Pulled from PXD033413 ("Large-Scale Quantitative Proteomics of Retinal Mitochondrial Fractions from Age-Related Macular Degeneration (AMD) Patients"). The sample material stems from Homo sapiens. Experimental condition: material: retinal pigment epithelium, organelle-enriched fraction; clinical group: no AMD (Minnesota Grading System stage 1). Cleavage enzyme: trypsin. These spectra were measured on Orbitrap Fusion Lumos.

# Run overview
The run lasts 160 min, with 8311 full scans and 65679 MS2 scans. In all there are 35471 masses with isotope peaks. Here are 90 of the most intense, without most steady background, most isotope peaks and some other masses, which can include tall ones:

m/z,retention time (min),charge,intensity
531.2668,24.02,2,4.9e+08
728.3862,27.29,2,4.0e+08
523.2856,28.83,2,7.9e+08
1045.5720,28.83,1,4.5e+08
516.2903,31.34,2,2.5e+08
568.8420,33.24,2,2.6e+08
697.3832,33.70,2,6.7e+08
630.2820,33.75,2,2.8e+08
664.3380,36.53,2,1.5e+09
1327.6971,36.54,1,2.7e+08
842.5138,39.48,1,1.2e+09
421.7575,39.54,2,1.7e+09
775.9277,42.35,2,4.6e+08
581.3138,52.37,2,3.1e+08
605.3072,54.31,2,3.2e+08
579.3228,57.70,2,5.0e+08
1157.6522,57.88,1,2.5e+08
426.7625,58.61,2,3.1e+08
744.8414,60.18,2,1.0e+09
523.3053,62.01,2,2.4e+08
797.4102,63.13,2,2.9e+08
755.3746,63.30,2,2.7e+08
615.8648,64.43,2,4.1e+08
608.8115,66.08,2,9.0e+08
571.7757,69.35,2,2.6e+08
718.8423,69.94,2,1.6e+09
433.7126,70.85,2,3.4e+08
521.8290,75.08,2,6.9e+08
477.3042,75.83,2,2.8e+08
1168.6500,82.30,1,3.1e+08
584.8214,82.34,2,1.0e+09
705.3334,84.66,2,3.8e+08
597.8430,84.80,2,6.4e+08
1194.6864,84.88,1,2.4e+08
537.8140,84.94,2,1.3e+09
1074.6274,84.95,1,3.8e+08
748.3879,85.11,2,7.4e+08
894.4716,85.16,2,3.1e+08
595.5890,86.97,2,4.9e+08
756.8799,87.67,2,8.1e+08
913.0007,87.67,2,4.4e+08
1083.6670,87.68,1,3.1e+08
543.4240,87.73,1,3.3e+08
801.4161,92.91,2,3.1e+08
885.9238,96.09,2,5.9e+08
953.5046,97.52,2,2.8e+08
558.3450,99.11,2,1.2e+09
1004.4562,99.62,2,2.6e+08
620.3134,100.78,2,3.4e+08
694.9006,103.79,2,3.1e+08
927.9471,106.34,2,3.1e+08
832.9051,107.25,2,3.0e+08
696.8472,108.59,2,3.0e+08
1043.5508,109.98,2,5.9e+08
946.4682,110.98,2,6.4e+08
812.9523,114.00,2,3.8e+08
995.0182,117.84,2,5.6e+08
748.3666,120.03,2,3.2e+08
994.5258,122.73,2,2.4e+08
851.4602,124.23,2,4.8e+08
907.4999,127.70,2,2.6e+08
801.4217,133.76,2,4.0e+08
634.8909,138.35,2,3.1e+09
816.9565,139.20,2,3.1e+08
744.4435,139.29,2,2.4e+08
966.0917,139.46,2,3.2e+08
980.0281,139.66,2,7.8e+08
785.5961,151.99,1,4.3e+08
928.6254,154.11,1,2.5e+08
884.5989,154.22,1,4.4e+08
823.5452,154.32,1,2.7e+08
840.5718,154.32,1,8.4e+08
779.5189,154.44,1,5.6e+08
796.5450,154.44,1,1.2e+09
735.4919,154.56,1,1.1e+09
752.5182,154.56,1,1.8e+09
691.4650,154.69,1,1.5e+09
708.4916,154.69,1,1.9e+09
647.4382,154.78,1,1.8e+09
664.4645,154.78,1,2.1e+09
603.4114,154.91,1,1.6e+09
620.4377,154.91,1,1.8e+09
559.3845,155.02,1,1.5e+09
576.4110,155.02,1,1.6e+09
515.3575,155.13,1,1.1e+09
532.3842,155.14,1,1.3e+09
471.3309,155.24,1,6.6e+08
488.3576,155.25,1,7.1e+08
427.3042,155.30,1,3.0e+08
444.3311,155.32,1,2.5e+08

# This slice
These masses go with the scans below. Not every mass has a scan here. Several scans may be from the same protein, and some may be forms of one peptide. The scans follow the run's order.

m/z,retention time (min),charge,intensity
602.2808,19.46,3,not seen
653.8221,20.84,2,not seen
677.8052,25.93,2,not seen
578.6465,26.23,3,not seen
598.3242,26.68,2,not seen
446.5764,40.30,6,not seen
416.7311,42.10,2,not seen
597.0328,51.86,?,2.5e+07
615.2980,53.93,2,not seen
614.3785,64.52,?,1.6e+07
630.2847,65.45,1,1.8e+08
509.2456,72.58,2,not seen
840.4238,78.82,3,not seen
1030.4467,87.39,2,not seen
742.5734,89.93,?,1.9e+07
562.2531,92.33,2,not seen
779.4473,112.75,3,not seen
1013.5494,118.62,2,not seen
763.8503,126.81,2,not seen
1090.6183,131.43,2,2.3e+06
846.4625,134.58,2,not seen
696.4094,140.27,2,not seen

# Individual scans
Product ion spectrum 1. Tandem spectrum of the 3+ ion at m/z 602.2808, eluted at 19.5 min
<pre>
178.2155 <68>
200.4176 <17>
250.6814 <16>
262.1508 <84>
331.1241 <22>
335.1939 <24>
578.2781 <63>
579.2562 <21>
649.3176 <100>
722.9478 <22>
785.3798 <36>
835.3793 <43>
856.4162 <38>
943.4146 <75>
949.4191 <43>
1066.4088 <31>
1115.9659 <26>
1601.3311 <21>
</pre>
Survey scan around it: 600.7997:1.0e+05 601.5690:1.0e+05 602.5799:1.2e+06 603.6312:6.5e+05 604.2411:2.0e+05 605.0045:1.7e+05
Matched peaks: 331.1241: GGTD internal, 335.1939: y3, 578.2781: y6, 649.3176: y7, 785.3798: b9, 835.3793: y9, 856.4162: b10, 949.4191: y10
Possible peptides:
1. KAGGTDAPSANGEAGGESTK (90%)
From: DnaJ homolog subfamily B member 12 (DNAJB12, Q9NXW2)

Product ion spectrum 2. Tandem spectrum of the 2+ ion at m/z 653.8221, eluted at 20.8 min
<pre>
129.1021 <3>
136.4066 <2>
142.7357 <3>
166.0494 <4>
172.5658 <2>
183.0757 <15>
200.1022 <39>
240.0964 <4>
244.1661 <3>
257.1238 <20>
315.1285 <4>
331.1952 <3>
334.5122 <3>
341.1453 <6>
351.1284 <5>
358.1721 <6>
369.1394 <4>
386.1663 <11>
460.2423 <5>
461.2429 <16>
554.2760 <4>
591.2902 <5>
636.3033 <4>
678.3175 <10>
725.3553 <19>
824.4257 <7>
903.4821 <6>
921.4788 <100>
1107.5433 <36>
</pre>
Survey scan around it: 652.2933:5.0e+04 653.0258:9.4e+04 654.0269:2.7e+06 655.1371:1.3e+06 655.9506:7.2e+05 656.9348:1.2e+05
Matched peaks: 129.1021: y1-H2O, 183.0757: b2-NH3, 200.1022: b2, 240.0964: b3-NH3, 244.1661: y2, 257.1238: b3, 315.1285: QGE internal, 331.1952: y3, 358.1721: a4, 369.1394: b4-NH3, 386.1663: b4, 460.2423: y4, 461.2429: y9++, 554.2760: y11++, 591.2902: PVAGHE internal, 636.3033: b7-NH3, 725.3553: y7, 824.4257: y8, 921.4788: y9, 1107.5433: y11
Possible peptides:
1. AQGEPVAGHESPK (99%)
From: Protein transport protein Sec31A (SEC31A, O94979)

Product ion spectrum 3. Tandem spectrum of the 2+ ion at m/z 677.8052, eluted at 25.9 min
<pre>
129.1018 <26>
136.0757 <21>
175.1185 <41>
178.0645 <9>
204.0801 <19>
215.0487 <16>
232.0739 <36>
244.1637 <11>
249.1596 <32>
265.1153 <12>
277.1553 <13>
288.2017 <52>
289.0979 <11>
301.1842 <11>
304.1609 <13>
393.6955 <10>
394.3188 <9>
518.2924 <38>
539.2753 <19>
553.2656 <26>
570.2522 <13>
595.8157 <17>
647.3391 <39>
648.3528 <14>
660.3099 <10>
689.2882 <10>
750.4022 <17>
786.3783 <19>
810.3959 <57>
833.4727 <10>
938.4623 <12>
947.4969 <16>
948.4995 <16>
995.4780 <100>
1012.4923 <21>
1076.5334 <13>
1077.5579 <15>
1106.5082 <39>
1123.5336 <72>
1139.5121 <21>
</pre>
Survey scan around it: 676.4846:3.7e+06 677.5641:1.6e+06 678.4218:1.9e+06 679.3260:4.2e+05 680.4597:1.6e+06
Matched peaks: 136.0757: Y immonium, 175.1185: y1, 204.0801: a2, 232.0739: b2, 289.0979: C(+57.02)Q internal, 304.1609: y2, 518.2924: y4, 553.2656: y9-H2O++, 647.3391: y5, 810.3959: y6, 938.4623: y7, 995.4780: y8, 1106.5082: y9-NH3, 1123.5336: y9
Possible peptides:
1. AC(+57.02)QGQYETIER (99%)
From: TBC1 domain family member 10A (TBC1D10A, Q9BXI6)

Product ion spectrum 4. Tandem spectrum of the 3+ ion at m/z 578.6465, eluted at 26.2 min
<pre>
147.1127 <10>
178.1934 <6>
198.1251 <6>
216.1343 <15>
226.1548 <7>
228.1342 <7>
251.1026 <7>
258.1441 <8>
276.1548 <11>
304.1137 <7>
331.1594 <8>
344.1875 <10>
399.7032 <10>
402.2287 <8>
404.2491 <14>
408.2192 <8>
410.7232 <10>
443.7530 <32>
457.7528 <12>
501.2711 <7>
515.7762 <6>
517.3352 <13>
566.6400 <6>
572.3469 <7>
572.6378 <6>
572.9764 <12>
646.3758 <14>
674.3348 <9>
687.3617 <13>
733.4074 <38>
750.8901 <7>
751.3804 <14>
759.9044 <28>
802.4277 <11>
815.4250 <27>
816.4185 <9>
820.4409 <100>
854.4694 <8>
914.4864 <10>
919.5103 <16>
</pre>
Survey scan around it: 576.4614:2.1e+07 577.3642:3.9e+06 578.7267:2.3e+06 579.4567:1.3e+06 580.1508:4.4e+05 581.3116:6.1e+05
Matched peaks: 147.1127: y1, 198.1251: b2-H2O, 216.1343: b2, 258.1441: y2-H2O, 276.1548: y2, 331.1594: b3, 572.6378: precursor-H2O+++, 572.9764: precursor-NH3+++, 759.9044: y13++
Possible peptides:
1. SKDTVSEDTIRLIEK (90%)
From: Ribosome-recycling factor, mitochondrial (MRRF, Q96E11)

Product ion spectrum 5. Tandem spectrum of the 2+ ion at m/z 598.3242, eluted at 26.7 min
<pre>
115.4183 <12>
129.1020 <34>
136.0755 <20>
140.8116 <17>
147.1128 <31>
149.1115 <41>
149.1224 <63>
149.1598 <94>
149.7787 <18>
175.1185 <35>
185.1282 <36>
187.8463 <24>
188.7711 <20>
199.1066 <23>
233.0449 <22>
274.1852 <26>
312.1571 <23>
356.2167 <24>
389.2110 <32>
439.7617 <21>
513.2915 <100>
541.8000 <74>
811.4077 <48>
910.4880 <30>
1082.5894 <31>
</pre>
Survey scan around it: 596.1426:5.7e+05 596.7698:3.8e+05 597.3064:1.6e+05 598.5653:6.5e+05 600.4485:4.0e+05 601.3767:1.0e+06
Matched peaks: 175.1185: y1, 185.1282: b2, 811.4077: y6, 910.4880: y7
Possible peptides:
1. IATVLQHEER (90%)
From: GATOR1 complex protein NPRL3 (NPRL3, Q12980)

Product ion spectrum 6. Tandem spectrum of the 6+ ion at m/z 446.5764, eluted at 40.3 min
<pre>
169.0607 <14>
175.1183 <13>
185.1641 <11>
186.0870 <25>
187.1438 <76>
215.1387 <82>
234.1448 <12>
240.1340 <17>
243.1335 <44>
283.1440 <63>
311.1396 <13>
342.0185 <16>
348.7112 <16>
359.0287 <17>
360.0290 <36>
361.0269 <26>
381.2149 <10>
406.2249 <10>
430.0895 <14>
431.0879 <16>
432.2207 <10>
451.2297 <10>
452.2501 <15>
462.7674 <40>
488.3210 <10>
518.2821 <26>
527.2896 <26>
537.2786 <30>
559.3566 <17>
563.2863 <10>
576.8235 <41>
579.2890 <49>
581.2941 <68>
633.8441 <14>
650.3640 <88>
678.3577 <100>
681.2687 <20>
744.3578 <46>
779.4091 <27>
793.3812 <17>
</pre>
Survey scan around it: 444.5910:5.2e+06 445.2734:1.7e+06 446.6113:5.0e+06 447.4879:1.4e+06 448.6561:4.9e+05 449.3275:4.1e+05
Matched peaks: no ion series assigned
Possible peptides: unknown

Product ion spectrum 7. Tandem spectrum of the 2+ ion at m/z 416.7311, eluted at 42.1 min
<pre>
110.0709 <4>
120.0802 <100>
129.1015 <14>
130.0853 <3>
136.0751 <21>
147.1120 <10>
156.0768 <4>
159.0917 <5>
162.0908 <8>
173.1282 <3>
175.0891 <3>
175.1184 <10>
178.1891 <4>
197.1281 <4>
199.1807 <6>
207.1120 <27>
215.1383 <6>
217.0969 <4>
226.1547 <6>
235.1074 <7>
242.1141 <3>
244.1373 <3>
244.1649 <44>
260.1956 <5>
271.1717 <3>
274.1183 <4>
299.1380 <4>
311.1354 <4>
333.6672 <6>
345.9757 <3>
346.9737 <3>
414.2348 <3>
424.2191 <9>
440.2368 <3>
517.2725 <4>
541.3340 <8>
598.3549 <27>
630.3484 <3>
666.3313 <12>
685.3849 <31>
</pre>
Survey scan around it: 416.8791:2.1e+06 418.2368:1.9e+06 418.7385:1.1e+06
Matched peaks: 120.0802: F immonium, 129.1015: y1-H2O, 130.0853: y1-NH3, 147.1120: y1, 207.1120: a2, 217.0969: b2-H2O, 226.1547: y2-H2O, 235.1074: b2, 242.1141: SGP internal, 244.1649: y2, 271.1717: y5++, 274.1183: b3-H2O, 541.3340: y5, 598.3549: y6, 685.3849: y7
Possible peptides:
1. FSGPSLPK (99%)
From: Unconventional myosin-VIIa (MYO7A, Q13402)

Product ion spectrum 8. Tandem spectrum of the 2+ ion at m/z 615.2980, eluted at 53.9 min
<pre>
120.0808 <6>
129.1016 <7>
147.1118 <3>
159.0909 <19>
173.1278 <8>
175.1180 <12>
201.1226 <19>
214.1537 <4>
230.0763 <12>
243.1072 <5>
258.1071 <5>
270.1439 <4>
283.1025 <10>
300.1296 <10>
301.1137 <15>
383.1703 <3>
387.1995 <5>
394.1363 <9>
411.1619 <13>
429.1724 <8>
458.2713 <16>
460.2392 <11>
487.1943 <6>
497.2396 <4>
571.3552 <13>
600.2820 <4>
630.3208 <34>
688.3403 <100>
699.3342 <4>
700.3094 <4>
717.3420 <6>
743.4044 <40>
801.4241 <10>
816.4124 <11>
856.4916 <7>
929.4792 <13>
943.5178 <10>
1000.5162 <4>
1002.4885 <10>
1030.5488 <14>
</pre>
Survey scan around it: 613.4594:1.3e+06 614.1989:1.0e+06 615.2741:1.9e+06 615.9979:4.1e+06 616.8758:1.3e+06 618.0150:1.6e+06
Matched peaks: 159.0909: W immonium, 175.1180: y1, 230.0763: b2, 258.1071: GEA internal, 283.1025: b3-H2O, 301.1137: b3, 487.1943: b4, 600.2820: b5, 630.3208: y6, 743.4044: y7, 929.4792: y8, 1000.5162: y9
Possible peptides:
1. NDAWLPGEATR (99%)
From: Trafficking protein particle complex subunit 12 (TRAPPC12, Q8WVT3)
Likely co-fragmented peptide: VTSSLGDIPVSR/2 at m/z 615.84, with 201.1226: b2, 458.2713: y4, 571.3552: y5, 856.4916: y8, 943.5178: y9, 1030.5488: y10

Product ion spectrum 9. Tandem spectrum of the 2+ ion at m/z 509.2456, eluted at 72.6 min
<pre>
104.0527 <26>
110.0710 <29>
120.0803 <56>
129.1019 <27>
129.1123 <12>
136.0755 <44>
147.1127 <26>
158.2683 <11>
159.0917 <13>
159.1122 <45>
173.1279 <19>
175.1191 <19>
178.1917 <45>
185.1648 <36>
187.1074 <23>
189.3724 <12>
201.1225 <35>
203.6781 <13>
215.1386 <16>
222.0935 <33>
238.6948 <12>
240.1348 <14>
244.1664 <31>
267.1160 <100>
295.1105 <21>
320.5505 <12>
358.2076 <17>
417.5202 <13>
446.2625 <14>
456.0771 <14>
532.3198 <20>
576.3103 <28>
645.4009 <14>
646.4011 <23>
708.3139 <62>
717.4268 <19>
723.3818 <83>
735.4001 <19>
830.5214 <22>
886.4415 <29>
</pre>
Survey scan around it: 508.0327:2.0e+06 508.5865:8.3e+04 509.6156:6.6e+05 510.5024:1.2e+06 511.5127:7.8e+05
Matched peaks: 104.0527: M immonium, 120.0803: F immonium, 129.1019: y1-H2O, 136.0755: Y immonium, 147.1127: y1, 244.1664: y2, 267.1160: a2, 295.1105: b2, 358.2076: y3, 576.3103: y5, 723.3818: y6, 886.4415: y7
Possible peptides:
1. MYFAFNPK (99%)
From: Insulin-like growth factor 1 receptor (IGF1R, P08069)

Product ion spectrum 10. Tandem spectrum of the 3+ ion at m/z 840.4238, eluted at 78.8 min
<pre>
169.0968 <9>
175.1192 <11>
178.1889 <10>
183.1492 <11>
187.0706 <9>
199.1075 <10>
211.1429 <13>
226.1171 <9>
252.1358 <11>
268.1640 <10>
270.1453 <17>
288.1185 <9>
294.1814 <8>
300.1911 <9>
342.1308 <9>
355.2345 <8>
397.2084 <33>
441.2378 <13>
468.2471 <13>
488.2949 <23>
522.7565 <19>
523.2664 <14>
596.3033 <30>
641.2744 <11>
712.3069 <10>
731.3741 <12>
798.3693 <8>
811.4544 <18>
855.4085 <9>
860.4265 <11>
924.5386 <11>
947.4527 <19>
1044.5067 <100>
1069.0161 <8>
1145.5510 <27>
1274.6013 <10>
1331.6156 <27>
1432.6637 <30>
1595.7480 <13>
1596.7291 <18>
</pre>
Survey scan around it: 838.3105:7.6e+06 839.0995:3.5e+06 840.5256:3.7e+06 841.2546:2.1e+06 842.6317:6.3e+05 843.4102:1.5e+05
Matched peaks: 169.0968: b2, 175.1192: y1, 187.0706: GE internal, 199.1075: PT internal, 252.1358: b3-H2O, 270.1453: b3, 288.1185: TGE internal, 300.1911: TVV internal, 488.2949: y4, 522.7565: y9++, 731.3741: y6, 798.3693: y14++, 811.4544: b8, 860.4265: y7, 924.5386: b9, 947.4527: y8, 1044.5067: y9, 1069.0161: y19++, 1145.5510: y10, 1274.6013: y11, 1331.6156: y12, 1432.6637: y13, 1595.7480: y14
Possible peptides:
1. APTIETVVLYTGETPSEQDQGKR (99%)
From: Large ribosomal subunit protein bL32m (MRPL32, Q9BYC8)

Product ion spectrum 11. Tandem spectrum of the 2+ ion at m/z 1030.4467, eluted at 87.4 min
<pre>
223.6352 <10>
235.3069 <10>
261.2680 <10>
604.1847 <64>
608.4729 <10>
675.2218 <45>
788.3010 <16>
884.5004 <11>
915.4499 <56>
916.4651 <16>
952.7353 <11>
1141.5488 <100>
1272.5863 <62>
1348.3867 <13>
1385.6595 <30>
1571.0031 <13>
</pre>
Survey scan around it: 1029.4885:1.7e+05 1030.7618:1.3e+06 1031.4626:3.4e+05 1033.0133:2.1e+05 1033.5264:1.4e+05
Matched peaks: 604.1847: b6, 675.2218: b7, 788.3010: b8, 915.4499: y8, 1141.5488: y10, 1272.5863: y11, 1385.6595: y12
Possible peptides:
1. C(+39.99)SVC(+57.02)GGAIMPEPGQEETVR (35%)
From: Thyroid receptor-interacting protein 6 (TRIP6, Q15654), if the peptide is right

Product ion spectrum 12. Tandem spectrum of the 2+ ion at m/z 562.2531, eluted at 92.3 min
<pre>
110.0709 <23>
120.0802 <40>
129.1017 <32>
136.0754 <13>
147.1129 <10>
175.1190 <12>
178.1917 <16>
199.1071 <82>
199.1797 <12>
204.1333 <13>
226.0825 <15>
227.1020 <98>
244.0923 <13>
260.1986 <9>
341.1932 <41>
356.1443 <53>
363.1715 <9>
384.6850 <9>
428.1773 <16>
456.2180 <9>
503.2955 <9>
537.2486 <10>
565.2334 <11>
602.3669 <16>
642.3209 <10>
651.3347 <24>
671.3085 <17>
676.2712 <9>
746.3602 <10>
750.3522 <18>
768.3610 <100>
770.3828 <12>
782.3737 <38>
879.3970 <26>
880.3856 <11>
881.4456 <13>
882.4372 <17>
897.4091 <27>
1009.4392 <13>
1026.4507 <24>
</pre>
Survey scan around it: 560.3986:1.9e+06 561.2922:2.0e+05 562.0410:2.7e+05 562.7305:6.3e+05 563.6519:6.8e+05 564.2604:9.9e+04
Matched peaks: 110.0709: H immonium, 129.1017: y1-H2O, 147.1129: y1, 199.1071: a2, 204.1333: y2, 227.1020: b2, 244.0923: QD internal, 341.1932: y3, 356.1443: b3, 384.6850: y7++, 428.1773: PSQD internal, 456.2180: y4, 565.2334: PSQDH internal, 671.3085: y6, 750.3522: y7-H2O, 768.3610: y7, 879.3970: y8-H2O, 880.3856: y8-NH3, 897.4091: y8, 1026.4507: y9
Possible peptides:
1. PEEPSQDHGK (99%)
From: Acyl-CoA 6-desaturase (FADS2, O95864)

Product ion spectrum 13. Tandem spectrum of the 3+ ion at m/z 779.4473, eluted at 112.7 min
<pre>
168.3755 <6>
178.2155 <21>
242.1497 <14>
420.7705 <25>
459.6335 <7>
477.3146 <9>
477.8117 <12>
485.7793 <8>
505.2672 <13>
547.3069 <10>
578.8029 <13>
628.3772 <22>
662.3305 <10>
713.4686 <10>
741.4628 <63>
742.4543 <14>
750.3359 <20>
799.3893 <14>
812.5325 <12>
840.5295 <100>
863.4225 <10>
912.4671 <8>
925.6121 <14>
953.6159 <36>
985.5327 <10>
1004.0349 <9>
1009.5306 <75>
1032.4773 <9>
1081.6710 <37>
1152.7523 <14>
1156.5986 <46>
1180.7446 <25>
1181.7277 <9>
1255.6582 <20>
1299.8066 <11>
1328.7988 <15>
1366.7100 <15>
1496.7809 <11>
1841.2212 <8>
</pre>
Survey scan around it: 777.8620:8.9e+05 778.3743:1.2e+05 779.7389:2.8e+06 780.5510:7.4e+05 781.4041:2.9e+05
Matched peaks: 242.1497: IQ internal, 420.7705: b8++, 477.3146: b9++, 505.2672: y9++, 547.3069: y5, 578.8029: y10++, 628.3772: b6, 662.3305: y6, 713.4686: a7, 741.4628: b7, 799.3893: y7, 812.5325: a8, 840.5295: b8, 912.4671: y8, 925.6121: a9, 953.6159: b9, 1009.5306: y9, 1081.6710: b10, 1152.7523: a11, 1156.5986: y10, 1180.7446: b11, 1255.6582: y11, 1366.7100: y12-NH3
Possible peptides:
1. RLLTSGIVIQVFPLHDSEALK (99%)
From: Anoctamin-10 (ANO10, Q9NW15)

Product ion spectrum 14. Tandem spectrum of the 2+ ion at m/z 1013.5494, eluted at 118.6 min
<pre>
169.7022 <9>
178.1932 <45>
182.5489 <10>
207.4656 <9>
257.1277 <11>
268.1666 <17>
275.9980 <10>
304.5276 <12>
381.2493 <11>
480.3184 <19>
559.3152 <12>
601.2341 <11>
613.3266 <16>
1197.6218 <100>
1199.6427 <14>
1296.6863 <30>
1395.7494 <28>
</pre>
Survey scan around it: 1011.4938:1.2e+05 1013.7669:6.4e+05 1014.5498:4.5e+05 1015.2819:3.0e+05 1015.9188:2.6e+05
Matched peaks: 268.1666: PGL internal, 381.2493: PGLL internal, 480.3184: PGLLV internal, 559.3152: y5, 613.3266: b6-H2O, 1197.6218: y11, 1296.6863: y12, 1395.7494: y13
Possible peptides:
1. SYPGLLVVPQAVQDSSLPR (60%)
From: Myotubularin-related protein 13 (SBF2, Q86WG5), if the peptide is right

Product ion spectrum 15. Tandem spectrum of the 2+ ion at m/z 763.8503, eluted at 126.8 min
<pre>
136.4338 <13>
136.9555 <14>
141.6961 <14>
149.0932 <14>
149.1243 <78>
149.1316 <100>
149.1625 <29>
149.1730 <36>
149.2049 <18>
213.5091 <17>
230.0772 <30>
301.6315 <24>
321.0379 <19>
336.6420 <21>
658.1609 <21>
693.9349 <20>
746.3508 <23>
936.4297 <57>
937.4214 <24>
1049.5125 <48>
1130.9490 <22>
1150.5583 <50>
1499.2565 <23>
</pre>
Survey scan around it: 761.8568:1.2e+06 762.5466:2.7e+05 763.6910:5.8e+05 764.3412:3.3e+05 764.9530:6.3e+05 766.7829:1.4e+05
Matched peaks: 230.0772: b3, 936.4297: y7, 1049.5125: y8, 1150.5583: y9
Possible peptides:
1. DGGFTLEDIC(+57.02)MLR (90%)
From: Phosphatidylinositol-3,5-bisphosphate 3-phosphatase MTMR14 (MTMR14, Q8NCE2)

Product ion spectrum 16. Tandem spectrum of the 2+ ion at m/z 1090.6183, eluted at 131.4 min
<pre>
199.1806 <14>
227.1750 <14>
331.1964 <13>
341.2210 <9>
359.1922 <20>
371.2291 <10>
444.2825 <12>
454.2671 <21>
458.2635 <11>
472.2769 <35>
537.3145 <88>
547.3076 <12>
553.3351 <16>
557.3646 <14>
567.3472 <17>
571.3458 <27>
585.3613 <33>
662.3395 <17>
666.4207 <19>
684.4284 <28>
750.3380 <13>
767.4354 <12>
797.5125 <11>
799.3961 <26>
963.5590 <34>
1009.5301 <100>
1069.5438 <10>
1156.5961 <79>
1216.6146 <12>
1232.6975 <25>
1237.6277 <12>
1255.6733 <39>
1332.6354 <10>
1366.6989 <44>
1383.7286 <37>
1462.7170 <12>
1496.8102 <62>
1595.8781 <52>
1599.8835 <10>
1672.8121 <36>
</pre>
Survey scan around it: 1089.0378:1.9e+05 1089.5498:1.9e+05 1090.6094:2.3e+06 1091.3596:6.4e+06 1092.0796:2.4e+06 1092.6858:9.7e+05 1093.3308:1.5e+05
Compared with scan 13, the neutral mass is about 156.10 Da lighter. The peaks in common include that scan's y5, y6, y7, y9, y10 and y11. Shifted by that mass: that scan's b6 to 472.2769 (b5 here), b7 to 585.3613 (b6 here), b8 to 684.4284 (b7 here), b9 to 797.5125 (b8 here).
Matched peaks: 199.1806: a2, 227.1750: b2, 341.2210: VIQ internal, 359.1922: LTSG internal, 444.2825: a5, 454.2671: b5-H2O, 472.2769: b5, 547.3076: y5, 557.3646: a6, 567.3472: b6-H2O, 585.3613: b6, 662.3395: y6, 666.4207: b7-H2O, 684.4284: b7, 797.5125: b8, 799.3961: y7, 1009.5301: y9, 1156.5961: y10, 1255.6733: y11, 1366.6989: y12-NH3, 1383.7286: y12, 1496.8102: y13, 1595.8781: y14
Possible peptides:
1. LLTSGIVIQVFPLHDSEALK (99%)
From: Anoctamin-10 (ANO10, Q9NW15)
Likely co-fragmented peptide: KPAAGLSAAPVPTAPAAGAPLMDFGNDFVPPAPR/3 at m/z 1091.23, with 537.3145: y5, 767.4354: b9, 963.5590: b11, 1069.5438: y10, 1216.6146: y11, 1232.6975: b14, 1599.8835: b19, 1672.8121: y15

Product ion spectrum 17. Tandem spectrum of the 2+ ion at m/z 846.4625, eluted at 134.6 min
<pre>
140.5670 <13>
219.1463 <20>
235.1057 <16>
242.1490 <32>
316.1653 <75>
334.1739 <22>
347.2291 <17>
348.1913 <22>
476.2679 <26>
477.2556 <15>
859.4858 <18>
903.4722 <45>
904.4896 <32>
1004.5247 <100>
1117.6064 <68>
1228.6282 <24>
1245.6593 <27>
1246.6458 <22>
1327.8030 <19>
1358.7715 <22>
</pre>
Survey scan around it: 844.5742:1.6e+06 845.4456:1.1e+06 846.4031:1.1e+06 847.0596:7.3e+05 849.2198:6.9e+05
Matched peaks: 235.1057: SF internal, 242.1490: LQ internal, 316.1653: b3-H2O, 334.1739: b3, 347.2291: y3, 348.1913: SFL internal, 476.2679: y4, 903.4722: y9, 1004.5247: y10, 1117.6064: y11, 1228.6282: y12-NH3, 1245.6593: y12
Possible peptides:
1. VSFLQITGGALEESLK (90%)
From: Transmembrane protein 135 (TMEM135, Q86UB9)

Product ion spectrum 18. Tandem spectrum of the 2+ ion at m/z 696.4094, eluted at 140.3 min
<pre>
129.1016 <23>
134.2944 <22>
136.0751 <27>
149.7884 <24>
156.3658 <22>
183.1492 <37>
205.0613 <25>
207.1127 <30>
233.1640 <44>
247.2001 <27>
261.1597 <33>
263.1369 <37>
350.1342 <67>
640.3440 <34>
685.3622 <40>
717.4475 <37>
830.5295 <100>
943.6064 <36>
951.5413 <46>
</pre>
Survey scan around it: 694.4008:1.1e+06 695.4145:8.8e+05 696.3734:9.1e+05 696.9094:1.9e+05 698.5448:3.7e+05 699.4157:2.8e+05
Matched peaks: 129.1016: y1-H2O, 207.1127: a2, 350.1342: b3, 717.4475: y7, 830.5295: y8, 943.6064: y9
Possible peptides:
1. FSDVILATILATK (90%)
From: GATOR1 complex protein NPRL3 (NPRL3, Q12980)

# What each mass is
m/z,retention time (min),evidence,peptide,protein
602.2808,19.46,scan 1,KAGGTDAPSANGEAGGESTK,DNAJB12
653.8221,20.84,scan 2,AQGEPVAGHESPK,SEC31A
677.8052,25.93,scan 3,AC(+57.02)QGQYETIER,TBC1D10A
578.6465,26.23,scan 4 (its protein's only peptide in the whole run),SKDTVSEDTIRLIEK,MRRF (rests on one peptide)
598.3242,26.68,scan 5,IATVLQHEER,NPRL3
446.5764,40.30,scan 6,unknown,-
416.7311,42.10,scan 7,FSGPSLPK,MYO7A
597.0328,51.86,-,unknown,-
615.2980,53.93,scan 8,NDAWLPGEATR,TRAPPC12
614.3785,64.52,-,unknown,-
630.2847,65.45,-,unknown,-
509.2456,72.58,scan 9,MYFAFNPK,IGF1R
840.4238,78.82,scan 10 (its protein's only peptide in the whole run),APTIETVVLYTGETPSEQDQGKR,MRPL32 (rests on one peptide)
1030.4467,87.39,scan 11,C(+39.99)SVC(+57.02)GGAIMPEPGQEETVR (only a guess),"TRIP6, if the peptide is right"
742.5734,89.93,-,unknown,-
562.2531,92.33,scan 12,PEEPSQDHGK,FADS2
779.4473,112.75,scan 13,RLLTSGIVIQVFPLHDSEALK,ANO10
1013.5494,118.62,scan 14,SYPGLLVVPQAVQDSSLPR (uncertain),"SBF2, if the peptide is right"
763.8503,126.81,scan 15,DGGFTLEDIC(+57.02)MLR,MTMR14
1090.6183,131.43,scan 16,LLTSGIVIQVFPLHDSEALK,ANO10
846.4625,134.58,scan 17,VSFLQITGGALEESLK,TMEM135
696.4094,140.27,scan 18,FSDVILATILATK,NPRL3

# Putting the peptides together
- Scans 5 and 18: 2 peptides of GATOR1 complex protein NPRL3 (NPRL3, Q12980). These scans cover residues 64-76 and 149-158 of its 569 residues.
- Scans 13 and 16: 2 peptides of Anoctamin-10 (ANO10, Q9NW15). These scans cover residues 160-180 of its 660 residues.